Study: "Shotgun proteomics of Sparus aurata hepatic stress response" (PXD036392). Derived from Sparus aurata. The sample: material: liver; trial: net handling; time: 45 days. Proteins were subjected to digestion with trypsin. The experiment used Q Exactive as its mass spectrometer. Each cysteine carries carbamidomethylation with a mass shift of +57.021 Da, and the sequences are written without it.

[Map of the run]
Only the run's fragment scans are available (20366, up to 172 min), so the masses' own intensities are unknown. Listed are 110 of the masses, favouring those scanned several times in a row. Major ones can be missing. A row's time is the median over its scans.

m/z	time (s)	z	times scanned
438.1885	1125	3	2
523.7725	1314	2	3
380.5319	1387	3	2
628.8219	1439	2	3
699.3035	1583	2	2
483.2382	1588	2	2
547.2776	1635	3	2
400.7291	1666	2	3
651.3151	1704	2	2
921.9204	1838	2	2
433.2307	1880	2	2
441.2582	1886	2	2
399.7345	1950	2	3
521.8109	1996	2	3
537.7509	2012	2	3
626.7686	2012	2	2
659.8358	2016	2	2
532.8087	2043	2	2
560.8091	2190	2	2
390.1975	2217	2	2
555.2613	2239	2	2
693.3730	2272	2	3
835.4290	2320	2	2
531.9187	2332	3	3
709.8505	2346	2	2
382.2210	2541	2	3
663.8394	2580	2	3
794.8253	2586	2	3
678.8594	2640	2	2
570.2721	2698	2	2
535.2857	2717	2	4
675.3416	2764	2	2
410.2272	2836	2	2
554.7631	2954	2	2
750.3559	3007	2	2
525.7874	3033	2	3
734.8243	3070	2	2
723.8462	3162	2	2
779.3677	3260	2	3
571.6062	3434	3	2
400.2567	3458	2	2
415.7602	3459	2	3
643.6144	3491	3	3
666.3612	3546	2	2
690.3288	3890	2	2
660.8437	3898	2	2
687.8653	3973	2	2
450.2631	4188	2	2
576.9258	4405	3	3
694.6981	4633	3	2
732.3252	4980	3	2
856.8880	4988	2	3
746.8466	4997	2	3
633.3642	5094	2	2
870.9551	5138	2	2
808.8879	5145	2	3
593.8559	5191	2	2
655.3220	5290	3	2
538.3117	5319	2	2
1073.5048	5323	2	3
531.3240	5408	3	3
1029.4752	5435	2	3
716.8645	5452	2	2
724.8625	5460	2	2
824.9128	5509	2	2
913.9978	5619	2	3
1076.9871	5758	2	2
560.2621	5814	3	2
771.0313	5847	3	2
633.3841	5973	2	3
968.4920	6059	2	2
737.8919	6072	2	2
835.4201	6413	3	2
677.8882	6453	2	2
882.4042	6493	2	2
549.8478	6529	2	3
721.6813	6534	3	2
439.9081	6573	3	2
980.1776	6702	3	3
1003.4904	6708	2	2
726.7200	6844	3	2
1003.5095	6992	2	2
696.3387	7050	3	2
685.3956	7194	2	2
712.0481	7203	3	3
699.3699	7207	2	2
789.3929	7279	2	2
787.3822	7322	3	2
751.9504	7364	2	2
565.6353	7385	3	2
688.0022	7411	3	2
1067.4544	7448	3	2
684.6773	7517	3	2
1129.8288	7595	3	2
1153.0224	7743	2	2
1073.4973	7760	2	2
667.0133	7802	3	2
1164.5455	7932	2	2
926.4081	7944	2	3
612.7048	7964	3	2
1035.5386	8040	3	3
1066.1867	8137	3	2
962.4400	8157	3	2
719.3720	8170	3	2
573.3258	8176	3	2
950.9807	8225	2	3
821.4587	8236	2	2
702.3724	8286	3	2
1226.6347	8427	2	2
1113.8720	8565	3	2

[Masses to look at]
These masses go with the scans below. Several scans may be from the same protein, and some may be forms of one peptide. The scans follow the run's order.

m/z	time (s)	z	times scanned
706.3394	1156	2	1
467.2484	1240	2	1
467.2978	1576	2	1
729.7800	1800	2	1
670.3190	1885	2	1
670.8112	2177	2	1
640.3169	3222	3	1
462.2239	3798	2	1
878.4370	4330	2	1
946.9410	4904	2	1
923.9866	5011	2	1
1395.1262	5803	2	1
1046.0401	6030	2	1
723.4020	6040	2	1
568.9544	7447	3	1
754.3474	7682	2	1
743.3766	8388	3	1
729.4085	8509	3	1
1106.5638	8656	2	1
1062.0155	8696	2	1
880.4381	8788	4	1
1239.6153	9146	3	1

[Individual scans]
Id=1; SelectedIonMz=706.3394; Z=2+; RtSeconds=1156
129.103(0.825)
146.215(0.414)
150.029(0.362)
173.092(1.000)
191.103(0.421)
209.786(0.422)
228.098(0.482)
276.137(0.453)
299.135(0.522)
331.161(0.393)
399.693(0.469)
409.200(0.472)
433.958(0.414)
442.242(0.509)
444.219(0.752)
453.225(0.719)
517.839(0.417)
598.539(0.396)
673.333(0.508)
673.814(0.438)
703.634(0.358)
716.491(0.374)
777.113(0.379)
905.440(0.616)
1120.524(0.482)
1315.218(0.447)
ID: KM(+15.99)PASTTTAASGTAT
Confidence: high
Runners-up: KMP(+15.99)ASTTTAASGTAT (very low)
Assignments (top candidate):
y2-H2O: 173.09
y2: 191.10
b2: 276.14
y4-H2O: 331.16
b9^2: 453.23
b9: 905.44
b12: 1120.52

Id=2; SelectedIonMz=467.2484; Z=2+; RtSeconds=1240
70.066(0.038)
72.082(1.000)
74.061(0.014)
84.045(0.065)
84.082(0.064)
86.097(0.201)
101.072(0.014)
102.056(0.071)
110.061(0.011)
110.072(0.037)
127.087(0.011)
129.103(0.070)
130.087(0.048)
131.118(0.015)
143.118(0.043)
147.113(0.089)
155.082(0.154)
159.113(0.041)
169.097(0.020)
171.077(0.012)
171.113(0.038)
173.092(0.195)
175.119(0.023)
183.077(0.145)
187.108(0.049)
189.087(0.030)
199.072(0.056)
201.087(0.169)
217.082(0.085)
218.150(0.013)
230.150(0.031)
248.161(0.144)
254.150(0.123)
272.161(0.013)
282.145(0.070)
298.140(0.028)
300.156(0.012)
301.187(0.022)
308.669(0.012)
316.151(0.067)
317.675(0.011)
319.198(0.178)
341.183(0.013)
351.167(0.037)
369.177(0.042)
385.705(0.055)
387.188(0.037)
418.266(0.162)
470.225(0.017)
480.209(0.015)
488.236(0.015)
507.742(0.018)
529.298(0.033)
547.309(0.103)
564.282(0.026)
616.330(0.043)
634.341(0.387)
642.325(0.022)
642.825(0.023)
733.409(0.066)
ID: EAVSEVATK
Confidence: very high
Assignments:
imm. V: 72.08
imm. T: 74.06
imm. E-H2O: 84.05
imm. K-NH3: 84.08
a1: 102.06
y1-H2O: 129.10
y1-NH3: 130.09
AV-CO internal: 143.12
y1: 147.11
VS-CO internal: 159.11
VS-H2O internal: 169.10
AV internal: 171.11
a2: 173.09
b2-H2O: 183.08
VS internal: 187.11
SE-CO internal: 189.09
SE-H2O internal: 199.07
b2: 201.09
SE internal: 217.08
y2-H2O: 230.15
y2: 248.16
a3: 272.16
b3-H2O: 282.15
VSE-H2O internal: 298.14
b3: 300.16
y3-H2O: 301.19
y6-H2O^2: 308.67
VSE internal: 316.15
y6^2: 317.68
y3: 319.20
b4-H2O: 369.18
b4: 387.19
y4: 418.27
y5-H2O: 529.30
y5: 547.31
y6-H2O: 616.33
y6: 634.34
y7: 733.41

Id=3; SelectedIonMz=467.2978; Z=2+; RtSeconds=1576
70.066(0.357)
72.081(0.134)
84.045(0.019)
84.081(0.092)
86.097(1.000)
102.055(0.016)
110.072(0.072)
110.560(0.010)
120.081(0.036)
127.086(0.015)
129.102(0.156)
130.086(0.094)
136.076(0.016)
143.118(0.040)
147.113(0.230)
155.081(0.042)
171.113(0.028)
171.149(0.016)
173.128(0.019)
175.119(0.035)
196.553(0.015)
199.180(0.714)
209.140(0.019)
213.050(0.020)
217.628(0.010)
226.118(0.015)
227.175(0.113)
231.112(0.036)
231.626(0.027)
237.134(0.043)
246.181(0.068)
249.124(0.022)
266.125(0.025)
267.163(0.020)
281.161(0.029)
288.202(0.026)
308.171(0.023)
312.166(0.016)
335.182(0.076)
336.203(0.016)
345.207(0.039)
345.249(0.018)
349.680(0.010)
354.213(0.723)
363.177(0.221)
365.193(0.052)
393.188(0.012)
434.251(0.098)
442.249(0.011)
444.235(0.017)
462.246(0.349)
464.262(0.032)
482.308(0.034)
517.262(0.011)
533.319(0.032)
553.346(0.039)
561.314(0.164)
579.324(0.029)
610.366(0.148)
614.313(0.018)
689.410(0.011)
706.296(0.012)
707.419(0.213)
ID: LIPGAHVVK
Confidence: very high
Assignments:
imm. P: 70.07
imm. V: 72.08
imm. K-NH3: 84.08
imm. L/I: 86.10
imm. H: 110.07
PG-CO internal: 127.09
y1-H2O: 129.10
y1-NH3: 130.09
y1: 147.11
PG internal: 155.08
a2: 199.18
HV-CO internal: 209.14
PGA internal: 226.12
b2: 227.18
HV internal: 237.13
y2: 246.18
GAH internal: 266.13
AHV internal: 308.17
HVV internal: 336.20
y3: 345.25
y7^2: 354.21
PGAH internal: 363.18
GAHV internal: 365.19
PGAHV internal: 462.25
y4: 482.31
y5: 553.35
PGAHVV internal: 561.31
y6: 610.37
y7: 707.42

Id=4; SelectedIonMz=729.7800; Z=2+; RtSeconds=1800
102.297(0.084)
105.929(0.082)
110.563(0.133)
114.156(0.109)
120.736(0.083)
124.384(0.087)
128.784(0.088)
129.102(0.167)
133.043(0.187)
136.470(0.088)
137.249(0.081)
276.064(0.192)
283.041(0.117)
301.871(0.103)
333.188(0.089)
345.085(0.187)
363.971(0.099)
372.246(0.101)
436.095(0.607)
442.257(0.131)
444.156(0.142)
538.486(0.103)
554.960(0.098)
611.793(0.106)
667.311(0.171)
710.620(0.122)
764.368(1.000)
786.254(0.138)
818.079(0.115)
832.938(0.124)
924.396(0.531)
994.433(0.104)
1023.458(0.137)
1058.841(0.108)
ID: CDCVCPNGYTGR
Confidence: very high
Assignments:
a1: 133.04
b2: 276.06
y3: 333.19
b3: 436.10
y6: 667.31
y7: 764.37
y8: 924.40
y9: 1023.46

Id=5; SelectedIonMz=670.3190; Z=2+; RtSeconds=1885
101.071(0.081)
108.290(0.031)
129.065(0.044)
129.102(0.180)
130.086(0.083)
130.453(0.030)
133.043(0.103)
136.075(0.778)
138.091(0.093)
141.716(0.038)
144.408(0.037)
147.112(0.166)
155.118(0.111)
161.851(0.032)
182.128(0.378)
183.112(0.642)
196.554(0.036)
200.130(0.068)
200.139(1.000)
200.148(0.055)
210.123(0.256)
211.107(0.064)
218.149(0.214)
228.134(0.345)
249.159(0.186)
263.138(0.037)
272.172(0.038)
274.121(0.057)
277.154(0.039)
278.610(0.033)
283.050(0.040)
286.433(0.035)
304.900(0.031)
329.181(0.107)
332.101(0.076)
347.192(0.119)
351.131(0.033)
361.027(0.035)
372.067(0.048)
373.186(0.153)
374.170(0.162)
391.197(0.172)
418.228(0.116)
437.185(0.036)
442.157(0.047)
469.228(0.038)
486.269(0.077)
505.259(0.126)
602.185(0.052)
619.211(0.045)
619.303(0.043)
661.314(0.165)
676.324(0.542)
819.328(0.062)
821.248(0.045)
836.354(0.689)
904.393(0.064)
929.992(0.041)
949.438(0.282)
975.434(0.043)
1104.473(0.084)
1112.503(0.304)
ID: QVYLCGNSAEAK
Confidence: very high
Assignments:
a1: 101.07
y1-H2O: 129.10
y1-NH3: 130.09
imm. C(cam): 133.04
imm. Y: 136.08
y1: 147.11
a2: 200.14
b2-H2O: 210.12
b2-NH3: 211.11
y2: 218.15
b2: 228.13
YL-CO internal: 249.16
VY internal: 263.14
LC internal: 274.12
YL internal: 277.15
y3-H2O: 329.18
CGN internal: 332.10
y3: 347.19
b3-H2O: 373.19
b3-NH3: 374.17
b3: 391.20
y4: 418.23
YLC internal: 437.19
b4-H2O: 486.27
y5: 505.26
y6: 619.30
parent-H2O^2: 661.31
y7: 676.32
y8-NH3: 819.33
y8: 836.35
b8-H2O: 904.39
y9: 949.44
b9-H2O: 975.43
b10-H2O: 1104.47
y10: 1112.50

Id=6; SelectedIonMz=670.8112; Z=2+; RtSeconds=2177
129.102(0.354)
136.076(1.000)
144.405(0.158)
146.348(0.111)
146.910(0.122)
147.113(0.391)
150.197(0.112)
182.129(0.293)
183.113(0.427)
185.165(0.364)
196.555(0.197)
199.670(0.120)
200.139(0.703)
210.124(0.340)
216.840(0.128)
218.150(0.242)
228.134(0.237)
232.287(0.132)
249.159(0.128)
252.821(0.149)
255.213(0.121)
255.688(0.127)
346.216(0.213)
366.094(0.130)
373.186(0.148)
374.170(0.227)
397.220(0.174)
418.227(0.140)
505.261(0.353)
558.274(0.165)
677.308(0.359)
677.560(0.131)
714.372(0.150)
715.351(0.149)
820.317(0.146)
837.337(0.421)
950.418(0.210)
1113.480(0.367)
Compared with scan 5, this peptide measures about 0.98 Da heavier. The peaks in common include scan 5's b2, y1, y2, y4 and y5. Shifted by that mass: scan 5's y7 to 677.31, y8 to 837.34, y9 to 950.42, y10 to 1113.48.
ID: QVYLCGN(+0.98)SAEAK
Confidence: very high
Assignments:
y1-H2O: 129.10
imm. Y: 136.08
y1: 147.11
a2: 200.14
b2-H2O: 210.12
y2: 218.15
b2: 228.13
b3-H2O: 373.19
b3-NH3: 374.17
y4: 418.23
y5: 505.26
y7: 677.31
y8-NH3: 820.32
y8: 837.34
y9: 950.42
y10: 1113.48

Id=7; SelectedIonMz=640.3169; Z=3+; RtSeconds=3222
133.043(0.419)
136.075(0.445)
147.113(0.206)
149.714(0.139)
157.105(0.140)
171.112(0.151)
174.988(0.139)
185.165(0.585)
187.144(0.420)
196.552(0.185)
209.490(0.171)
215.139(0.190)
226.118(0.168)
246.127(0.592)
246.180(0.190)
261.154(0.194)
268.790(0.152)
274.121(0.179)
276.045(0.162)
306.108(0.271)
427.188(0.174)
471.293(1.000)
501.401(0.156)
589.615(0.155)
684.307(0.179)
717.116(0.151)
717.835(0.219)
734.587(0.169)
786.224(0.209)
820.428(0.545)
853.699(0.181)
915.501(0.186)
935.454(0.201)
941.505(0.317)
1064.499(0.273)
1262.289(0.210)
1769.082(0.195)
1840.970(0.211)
ID: VLCLGPSQEDPDHPINK
Confidence: high
Assignments:
imm. C(cam): 133.04
y1: 147.11
a2: 185.17
y2: 261.15
y4: 471.29
y7: 820.43
y8: 935.45
y9: 1064.50

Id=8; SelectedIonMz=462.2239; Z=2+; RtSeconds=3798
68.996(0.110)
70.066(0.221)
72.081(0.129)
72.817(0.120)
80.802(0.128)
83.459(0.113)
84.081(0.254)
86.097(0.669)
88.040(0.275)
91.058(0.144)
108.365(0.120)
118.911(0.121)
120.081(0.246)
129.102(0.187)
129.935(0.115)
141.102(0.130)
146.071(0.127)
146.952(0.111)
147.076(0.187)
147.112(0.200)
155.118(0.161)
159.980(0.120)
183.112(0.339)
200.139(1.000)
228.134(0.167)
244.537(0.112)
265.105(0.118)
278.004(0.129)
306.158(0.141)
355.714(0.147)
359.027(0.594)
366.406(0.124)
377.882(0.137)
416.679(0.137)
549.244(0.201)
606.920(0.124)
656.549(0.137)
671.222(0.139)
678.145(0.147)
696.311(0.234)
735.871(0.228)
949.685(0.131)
ID: NIFNEMR
Confidence: moderate
Assignments:
imm. L/I: 86.10
imm. F: 120.08
a2: 200.14
b2: 228.13
y2: 306.16
y4: 549.24
y5: 696.31

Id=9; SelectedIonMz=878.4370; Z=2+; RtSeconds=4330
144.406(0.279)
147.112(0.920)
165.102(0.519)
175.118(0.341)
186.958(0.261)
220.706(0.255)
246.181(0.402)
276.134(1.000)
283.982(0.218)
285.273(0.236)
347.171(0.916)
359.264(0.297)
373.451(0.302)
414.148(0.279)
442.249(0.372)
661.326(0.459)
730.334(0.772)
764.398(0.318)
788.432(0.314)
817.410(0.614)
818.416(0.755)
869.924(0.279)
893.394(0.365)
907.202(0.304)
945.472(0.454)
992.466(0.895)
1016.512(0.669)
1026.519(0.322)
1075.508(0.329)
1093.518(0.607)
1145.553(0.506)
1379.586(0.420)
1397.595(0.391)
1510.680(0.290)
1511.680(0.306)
ID: RESELDYVTCGSLVK
Confidence: very high
Assignments:
y1: 147.11
y2: 246.18
y3: 359.26
b6: 730.33
y7: 764.40
parent-NH3^2: 869.92
b7: 893.39
b8: 992.47
y9: 1026.52
b9-H2O: 1075.51
b9: 1093.52
b12-H2O: 1379.59
b12: 1397.60
b13: 1510.68
b13 iso1: 1511.68

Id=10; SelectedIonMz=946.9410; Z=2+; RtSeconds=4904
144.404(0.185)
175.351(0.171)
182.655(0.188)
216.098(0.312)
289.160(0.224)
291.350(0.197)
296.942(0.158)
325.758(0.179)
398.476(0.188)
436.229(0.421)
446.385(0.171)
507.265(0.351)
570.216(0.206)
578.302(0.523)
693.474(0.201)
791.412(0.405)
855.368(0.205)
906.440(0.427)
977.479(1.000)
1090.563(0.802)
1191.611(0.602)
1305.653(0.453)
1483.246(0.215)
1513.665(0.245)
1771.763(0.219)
ID: SGADEQNTLADNVAAFNR
Confidence: very high
Assignments:
b3: 216.10
y2: 289.16
y3: 436.23
y4: 507.27
b6-H2O: 570.22
y5: 578.30
y7: 791.41
y8: 906.44
y9: 977.48
y10: 1090.56
y11: 1191.61
y12: 1305.65

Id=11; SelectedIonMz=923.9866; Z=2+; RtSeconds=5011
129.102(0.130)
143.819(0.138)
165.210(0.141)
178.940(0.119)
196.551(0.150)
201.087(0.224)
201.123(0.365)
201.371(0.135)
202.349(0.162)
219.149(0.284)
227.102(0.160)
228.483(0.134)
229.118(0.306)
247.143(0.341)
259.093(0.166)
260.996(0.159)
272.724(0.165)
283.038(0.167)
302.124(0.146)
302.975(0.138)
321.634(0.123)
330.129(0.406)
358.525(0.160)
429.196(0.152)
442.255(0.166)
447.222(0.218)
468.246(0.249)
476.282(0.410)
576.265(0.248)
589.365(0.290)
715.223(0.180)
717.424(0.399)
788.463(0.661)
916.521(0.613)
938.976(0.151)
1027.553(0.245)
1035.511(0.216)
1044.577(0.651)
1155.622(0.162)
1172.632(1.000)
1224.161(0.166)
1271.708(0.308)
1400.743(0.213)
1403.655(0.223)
ID: VFAEEVQQQAQLSTIR
Confidence: very high
Assignments:
AE internal: 201.09
LS internal: 201.12
a2: 219.15
EV internal: 229.12
b2: 247.14
EE internal: 259.09
AEE internal: 330.13
AEEV internal: 429.20
b4: 447.22
y4: 476.28
b5: 576.27
y5: 589.37
y6: 717.42
y7: 788.46
y8: 916.52
y9-NH3: 1027.55
y9: 1044.58
y10: 1172.63
y11: 1271.71
y12: 1400.74

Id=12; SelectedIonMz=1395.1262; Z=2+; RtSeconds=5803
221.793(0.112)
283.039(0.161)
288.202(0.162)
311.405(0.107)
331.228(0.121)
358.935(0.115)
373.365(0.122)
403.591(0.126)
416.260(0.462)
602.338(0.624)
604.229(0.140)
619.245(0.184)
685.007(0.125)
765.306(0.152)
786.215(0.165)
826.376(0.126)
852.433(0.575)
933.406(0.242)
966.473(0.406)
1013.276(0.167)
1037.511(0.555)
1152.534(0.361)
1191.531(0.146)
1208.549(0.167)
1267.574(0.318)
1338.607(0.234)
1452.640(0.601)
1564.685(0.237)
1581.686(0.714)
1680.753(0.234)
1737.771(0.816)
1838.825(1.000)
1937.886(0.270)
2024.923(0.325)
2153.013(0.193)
ID: YGSGSGQQSVTGVENADDANSYWQIR
Confidence: very high
Assignments:
y2: 288.20
y3: 416.26
y4: 602.34
b7-H2O: 619.25
b8: 765.31
y6: 852.43
b10-H2O: 933.41
y7: 966.47
y8: 1037.51
y9: 1152.53
b13-NH3: 1191.53
b13: 1208.55
y10: 1267.57
y11: 1338.61
y12: 1452.64
y13: 1581.69
y14: 1680.75
y15: 1737.77
y16: 1838.83
y17: 1937.89
y18: 2024.92

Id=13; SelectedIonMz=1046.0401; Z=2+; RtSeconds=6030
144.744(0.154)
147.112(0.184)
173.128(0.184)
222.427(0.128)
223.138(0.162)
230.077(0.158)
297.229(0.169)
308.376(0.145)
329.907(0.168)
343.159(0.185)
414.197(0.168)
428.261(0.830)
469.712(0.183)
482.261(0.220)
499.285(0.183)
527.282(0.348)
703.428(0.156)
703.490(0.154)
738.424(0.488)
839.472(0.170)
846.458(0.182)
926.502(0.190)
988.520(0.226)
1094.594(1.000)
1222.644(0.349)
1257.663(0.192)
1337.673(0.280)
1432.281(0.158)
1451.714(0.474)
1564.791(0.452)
ID: ALDNILNDQPASTPNVPGVR
Confidence: very high
Assignments:
DN internal: 230.08
LDN internal: 343.16
b4: 414.20
y4: 428.26
a5: 499.29
b5: 527.28
y7: 738.42
y8: 839.47
y9: 926.50
y11: 1094.59
y12: 1222.64
y13: 1337.67
y14: 1451.71

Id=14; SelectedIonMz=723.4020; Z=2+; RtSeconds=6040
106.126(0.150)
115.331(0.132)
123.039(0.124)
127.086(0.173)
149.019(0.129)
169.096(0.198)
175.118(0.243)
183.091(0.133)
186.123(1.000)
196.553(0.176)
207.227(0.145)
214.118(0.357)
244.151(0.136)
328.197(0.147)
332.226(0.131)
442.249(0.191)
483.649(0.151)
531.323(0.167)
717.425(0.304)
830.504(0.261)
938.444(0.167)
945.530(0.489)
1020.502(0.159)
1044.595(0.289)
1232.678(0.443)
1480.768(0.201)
ID: NVSTVDLSVSVLGR
Confidence: very high
Assignments:
y1: 175.12
a2: 186.12
b2: 214.12
y3-NH3: 328.20
y5: 531.32
y7: 717.43
y8: 830.50
y9: 945.53
y10: 1044.60
y12: 1232.68

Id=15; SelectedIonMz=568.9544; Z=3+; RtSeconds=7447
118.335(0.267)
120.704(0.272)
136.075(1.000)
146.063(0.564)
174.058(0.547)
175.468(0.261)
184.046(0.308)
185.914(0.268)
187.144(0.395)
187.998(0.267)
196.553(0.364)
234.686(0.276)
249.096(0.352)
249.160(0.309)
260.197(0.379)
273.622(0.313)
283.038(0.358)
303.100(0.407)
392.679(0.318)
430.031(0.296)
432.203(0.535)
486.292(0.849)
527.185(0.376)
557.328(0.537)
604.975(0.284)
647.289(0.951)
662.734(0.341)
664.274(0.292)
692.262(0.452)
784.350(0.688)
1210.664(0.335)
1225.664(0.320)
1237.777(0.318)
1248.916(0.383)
ID: EHYDFLETLAPELK
Confidence: high
Assignments:
imm. Y: 136.08
b2-H2O: 249.10
y2: 260.20
y4: 486.29
b4-H2O: 527.19
y5: 557.33
a5: 664.27
b5: 692.26

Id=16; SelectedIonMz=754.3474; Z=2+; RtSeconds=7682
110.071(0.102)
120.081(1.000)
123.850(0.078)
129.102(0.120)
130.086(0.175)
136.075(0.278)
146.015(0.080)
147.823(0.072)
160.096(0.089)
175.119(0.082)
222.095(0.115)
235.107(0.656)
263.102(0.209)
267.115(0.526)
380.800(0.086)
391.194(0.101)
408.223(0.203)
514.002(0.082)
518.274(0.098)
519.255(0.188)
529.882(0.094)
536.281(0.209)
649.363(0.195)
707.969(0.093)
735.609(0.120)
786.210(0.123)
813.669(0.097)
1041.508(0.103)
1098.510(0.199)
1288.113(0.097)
ID: DFFGDNYIQNFK
Confidence: very high
Assignments:
imm. F: 120.08
y1-H2O: 129.10
y1-NH3: 130.09
imm. Y: 136.08
a2: 235.11
b2: 263.10
y3-NH3: 391.19
y3: 408.22
y4-NH3: 519.26
y4: 536.28
y5: 649.36
y8: 1041.51
y9: 1098.51

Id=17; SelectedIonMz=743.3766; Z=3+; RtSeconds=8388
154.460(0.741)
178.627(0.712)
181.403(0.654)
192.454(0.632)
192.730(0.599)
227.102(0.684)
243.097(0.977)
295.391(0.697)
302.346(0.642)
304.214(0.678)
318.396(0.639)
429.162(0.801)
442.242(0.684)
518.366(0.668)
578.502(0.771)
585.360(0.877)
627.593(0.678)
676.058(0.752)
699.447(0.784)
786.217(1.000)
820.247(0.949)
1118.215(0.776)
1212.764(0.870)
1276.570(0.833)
ID: (+42.01)-AEEGVAAGGVM(+15.99)DVNTALPEVLK
Confidence: low
Assignments:
b2: 243.10
b4: 429.16
y5: 585.36

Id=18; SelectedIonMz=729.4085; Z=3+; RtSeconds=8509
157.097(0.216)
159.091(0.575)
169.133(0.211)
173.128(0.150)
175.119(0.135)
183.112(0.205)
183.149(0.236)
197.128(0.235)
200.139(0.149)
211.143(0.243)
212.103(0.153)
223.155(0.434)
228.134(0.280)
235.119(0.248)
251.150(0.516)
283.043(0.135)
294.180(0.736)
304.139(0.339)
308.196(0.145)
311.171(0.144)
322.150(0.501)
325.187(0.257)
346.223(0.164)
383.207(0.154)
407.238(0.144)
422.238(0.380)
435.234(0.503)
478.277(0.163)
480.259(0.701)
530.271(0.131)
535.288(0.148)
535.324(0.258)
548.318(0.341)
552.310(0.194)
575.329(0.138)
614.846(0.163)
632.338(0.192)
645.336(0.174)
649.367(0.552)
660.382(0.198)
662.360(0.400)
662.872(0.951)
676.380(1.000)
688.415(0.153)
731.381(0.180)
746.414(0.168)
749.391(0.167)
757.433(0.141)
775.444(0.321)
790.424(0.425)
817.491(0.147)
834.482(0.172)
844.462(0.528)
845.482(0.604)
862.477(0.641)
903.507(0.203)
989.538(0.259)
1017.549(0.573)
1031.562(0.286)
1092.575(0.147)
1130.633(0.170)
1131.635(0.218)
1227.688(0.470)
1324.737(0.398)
ID: SPHILNLSPPLNLNPVWFK
Confidence: very high
Assignments:
a2: 157.10
imm. W: 159.09
PV-CO internal: 169.13
PL-CO internal: 183.15
PV internal: 197.13
LN-CO internal: 200.14
PL internal: 211.14
NP internal: 212.10
HI-CO internal: 223.16
LN internal: 228.13
PH internal: 235.12
HI internal: 251.15
y2: 294.18
b3-H2O: 304.14
PPL internal: 308.20
NPV internal: 311.17
b3: 322.15
PLN internal: 325.19
PVW internal: 383.21
a4: 407.24
PPLN internal: 422.24
b4: 435.23
HILN internal: 478.28
y3: 480.26
PVWF internal: 530.27
PPLNL internal: 535.32
b5: 548.32
PLNLN internal: 552.31
PHILN internal: 575.33
b6-NH3: 645.34
PPLNLN internal: 649.37
b6: 662.36
y11^2: 662.87
y5: 676.38
PHILNL internal: 688.42
b7-H2O: 757.43
b7: 775.44
y6: 790.42
a8: 834.48
b8-H2O: 844.46
b8: 862.48
y7: 903.51
y8: 1017.55
y9: 1130.63
y9 iso1: 1131.64
y10: 1227.69
y11: 1324.74

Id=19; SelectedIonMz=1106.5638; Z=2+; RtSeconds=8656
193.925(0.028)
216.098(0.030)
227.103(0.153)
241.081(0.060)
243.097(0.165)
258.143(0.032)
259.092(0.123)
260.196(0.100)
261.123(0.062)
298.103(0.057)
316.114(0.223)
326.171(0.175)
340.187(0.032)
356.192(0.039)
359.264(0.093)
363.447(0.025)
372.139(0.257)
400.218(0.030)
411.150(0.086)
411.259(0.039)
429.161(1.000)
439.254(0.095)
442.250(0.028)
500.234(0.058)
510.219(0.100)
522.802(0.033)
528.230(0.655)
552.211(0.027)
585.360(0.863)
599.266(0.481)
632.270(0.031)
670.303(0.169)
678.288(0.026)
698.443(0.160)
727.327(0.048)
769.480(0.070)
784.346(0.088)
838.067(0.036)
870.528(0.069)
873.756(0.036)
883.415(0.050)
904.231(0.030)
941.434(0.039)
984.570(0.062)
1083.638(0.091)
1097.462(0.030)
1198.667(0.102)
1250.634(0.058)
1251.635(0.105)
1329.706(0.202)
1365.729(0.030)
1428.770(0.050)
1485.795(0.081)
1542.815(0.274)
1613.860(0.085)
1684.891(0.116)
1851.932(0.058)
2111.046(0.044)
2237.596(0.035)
ID: (+42.01)-AEEGVAAGGVMDVNTALPEVLK
Confidence: very high
Assignments:
NT internal: 216.10
PE internal: 227.10
EE-H2O internal: 241.08
b2: 243.10
EE internal: 259.09
y2: 260.20
EEG-H2O internal: 298.10
EEG internal: 316.11
PEV internal: 326.17
LPE internal: 340.19
y3: 359.26
b3: 372.14
NTAL internal: 400.22
b4-H2O: 411.15
b4: 429.16
LPEV internal: 439.25
a5: 500.23
b5-H2O: 510.22
b5: 528.23
y5: 585.36
b6: 599.27
b7: 670.30
y6: 698.44
b8: 727.33
y7: 769.48
b9: 784.35
y8: 870.53
b10: 883.42
y9: 984.57
y10: 1083.64
y11: 1198.67
y12: 1329.71
y13: 1428.77
y14: 1485.80
y15: 1542.82
y16: 1613.86
y17: 1684.89

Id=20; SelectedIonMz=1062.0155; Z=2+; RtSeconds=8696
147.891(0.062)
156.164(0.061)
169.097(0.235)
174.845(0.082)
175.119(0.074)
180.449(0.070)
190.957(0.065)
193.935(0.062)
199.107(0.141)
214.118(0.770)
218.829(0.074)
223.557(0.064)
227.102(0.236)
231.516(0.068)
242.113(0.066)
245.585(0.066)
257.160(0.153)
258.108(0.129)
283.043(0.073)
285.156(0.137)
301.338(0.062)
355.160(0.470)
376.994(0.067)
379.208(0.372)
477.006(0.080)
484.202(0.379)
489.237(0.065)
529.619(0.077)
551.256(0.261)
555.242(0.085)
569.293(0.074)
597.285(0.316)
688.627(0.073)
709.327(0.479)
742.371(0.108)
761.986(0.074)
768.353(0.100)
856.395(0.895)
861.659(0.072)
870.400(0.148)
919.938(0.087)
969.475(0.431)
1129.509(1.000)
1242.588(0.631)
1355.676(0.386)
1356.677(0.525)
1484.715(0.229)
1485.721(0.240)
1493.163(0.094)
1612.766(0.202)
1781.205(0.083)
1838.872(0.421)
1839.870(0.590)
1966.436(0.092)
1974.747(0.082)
ID: AAAAPEQELLCIFGTGDFGR
Confidence: very high
Assignments:
AP internal: 169.10
y1: 175.12
PE-CO internal: 199.11
b3: 214.12
PE internal: 227.10
a4: 257.16
EQ internal: 258.11
b4: 285.16
PEQ internal: 355.16
y3: 379.21
PEQE internal: 484.20
y5: 551.26
PEQEL internal: 597.29
y7: 709.33
b8: 768.35
y8: 856.40
y16^2: 919.94
y9: 969.48
y10: 1129.51
y11: 1242.59
y12: 1355.68
y12 iso1: 1356.68
y13: 1484.72
y13 iso1: 1485.72
y14: 1612.77
y16: 1838.87
y16 iso1: 1839.87

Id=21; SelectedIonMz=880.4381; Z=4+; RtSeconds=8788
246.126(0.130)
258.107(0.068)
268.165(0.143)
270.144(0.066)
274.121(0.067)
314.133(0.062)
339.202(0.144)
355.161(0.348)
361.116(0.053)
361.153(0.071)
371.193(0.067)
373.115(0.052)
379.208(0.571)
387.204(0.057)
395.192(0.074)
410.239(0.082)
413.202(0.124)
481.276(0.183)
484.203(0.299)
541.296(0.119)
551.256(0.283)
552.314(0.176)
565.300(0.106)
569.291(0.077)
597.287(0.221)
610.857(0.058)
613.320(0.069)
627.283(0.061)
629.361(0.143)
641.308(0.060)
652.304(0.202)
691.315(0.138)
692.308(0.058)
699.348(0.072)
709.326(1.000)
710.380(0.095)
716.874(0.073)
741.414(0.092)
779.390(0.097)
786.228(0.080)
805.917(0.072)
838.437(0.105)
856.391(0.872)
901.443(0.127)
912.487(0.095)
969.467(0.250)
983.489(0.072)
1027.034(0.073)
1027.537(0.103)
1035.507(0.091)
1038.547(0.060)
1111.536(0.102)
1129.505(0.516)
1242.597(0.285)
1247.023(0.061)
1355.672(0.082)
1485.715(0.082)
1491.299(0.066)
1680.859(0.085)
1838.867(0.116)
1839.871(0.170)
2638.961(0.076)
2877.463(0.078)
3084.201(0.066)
Compared with scan 20, this peptide measures about 1395.71 Da heavier. The peaks in common include that scan's y5, y7, y8, y9, y10, y11, y12 and y16. Moved by the same mass: that scan's b4 to 1680.86 (b17 here).
ID: EVKPESVSLCPLGAAAAPEQELLCIFGTGDFGR
Confidence: high
Assignments:
LC-CO internal: 246.13
EQ internal: 258.11
PLG internal: 268.17
LC internal: 274.12
PES internal: 314.13
b3-H2O: 339.20
PEQ internal: 355.16
SLC internal: 361.15
QEL internal: 371.19
y3: 379.21
LLC internal: 387.20
PLGAA internal: 410.24
PESV internal: 413.20
PLGAAA internal: 481.28
PEQE internal: 484.20
y5: 551.26
b5-H2O: 565.30
PEQEL internal: 597.29
PESVSL internal: 613.32
y6: 652.30
y7-H2O: 691.32
y7: 709.33
y8: 856.39
y9: 969.47
b10-H2O: 1111.54
y10: 1129.51
y11: 1242.60
y12: 1355.67
b17: 1680.86
y16: 1838.87
y16 iso1: 1839.87

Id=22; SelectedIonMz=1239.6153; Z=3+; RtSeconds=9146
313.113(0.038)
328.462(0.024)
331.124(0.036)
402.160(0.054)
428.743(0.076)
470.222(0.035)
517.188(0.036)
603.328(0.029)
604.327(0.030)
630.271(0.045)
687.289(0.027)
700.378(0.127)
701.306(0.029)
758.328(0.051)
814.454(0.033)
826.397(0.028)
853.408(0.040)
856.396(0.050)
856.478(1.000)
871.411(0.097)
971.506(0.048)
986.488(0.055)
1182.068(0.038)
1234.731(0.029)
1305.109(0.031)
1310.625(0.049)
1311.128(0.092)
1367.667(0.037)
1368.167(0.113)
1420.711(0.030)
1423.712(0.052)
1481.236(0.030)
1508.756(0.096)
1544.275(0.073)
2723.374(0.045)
ID: DTNADLAGLLLEQIYDNAMITAGLNDDPRPMISR
Confidence: high
Assignments:
b3-H2O: 313.11
b3: 331.12
b4: 402.16
y7^2: 428.74
b5: 517.19
y5: 603.33
b6: 630.27
b7: 701.31
b8: 758.33
b9-H2O: 853.41
y7: 856.48
b9: 871.41
y8: 971.51
y18^2: 986.49
y21^2: 1182.07
y23^2: 1310.63
y23^2 iso1: 1311.13
y25^2: 1423.71
y27^2: 1508.76
y28^2: 1544.28

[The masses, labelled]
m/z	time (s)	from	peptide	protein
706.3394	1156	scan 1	KM(+15.99)PASTTTAASGTAT (site uncertain)	EIF3L
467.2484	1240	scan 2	EAVSEVATK	STEAP4
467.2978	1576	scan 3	LIPGAHVVK	STEAP4
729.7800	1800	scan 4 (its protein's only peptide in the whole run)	CDCVCPNGYTGR	C8B (rests on one peptide)
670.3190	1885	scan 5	QVYLCGNSAEAK	STEAP4
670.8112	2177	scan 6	QVYLCGN(+0.98)SAEAK	STEAP4
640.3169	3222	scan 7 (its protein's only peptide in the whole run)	VLCLGPSQEDPDHPINK	SMYD5 (rests on one peptide)
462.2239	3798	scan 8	NIFNEMR (uncertain)	CRYL1, if the peptide is right
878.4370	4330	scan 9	RESELDYVTCGSLVK	SDF2L1
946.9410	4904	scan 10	SGADEQNTLADNVAAFNR	hao1
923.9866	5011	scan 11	VFAEEVQQQAQLSTIR	EIF3L
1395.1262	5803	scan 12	YGSGSGQQSVTGVENADDANSYWQIR	SDF2L1
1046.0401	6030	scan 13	ALDNILNDQPASTPNVPGVR	KIF5B
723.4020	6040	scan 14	NVSTVDLSVSVLGR	hao1
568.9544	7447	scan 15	EHYDFLETLAPELK	STEAP4
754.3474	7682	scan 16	DFFGDNYIQNFK	RBKS
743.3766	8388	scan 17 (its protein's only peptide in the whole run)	(+42.01)-AEEGVAAGGVM(+15.99)DVNTALPEVLK (uncertain)	RPS12, if the peptide is right (rests on one peptide)
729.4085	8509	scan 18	SPHILNLSPPLNLNPVWFK	HSDL2
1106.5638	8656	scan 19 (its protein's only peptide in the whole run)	(+42.01)-AEEGVAAGGVMDVNTALPEVLK	RPS12 (rests on one peptide)
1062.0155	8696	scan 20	AAAAPEQELLCIFGTGDFGR	STEAP4
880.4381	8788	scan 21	EVKPESVSLCPLGAAAAPEQELLCIFGTGDFGR	STEAP4
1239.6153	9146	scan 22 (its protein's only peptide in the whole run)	DTNADLAGLLLEQIYDNAMITAGLNDDPRPMISR	TRAP1 (rests on one peptide)

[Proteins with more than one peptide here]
- Scans 1 and 11: 2 peptides of Eukaryotic translation initiation factor 3 subunit L (EIF3L, A0A671XP63). These scans cover residues 432-447 and 545-559 of its 561 residues.
- Scans 2, 3, 5, 6, 15, 20 and 21: 6 peptides of STEAP family member 4 (STEAP4, A0A671TTR3). These scans cover residues 12-44, 97-110, 137-145 and 165-185 of its 481 residues.
- Scans 9 and 12: 2 peptides of Stromal cell-derived factor 2-like 1 (SDF2L1, A0A671VFL4). These scans cover residues 28-42 and 59-84 of its 219 residues.
- Scans 10 and 14: 2 peptides of (S)-2-hydroxy-acid oxidase (hao1, A0A671VAE1). These scans cover residues 29-46 and 56-69 of its 373 residues.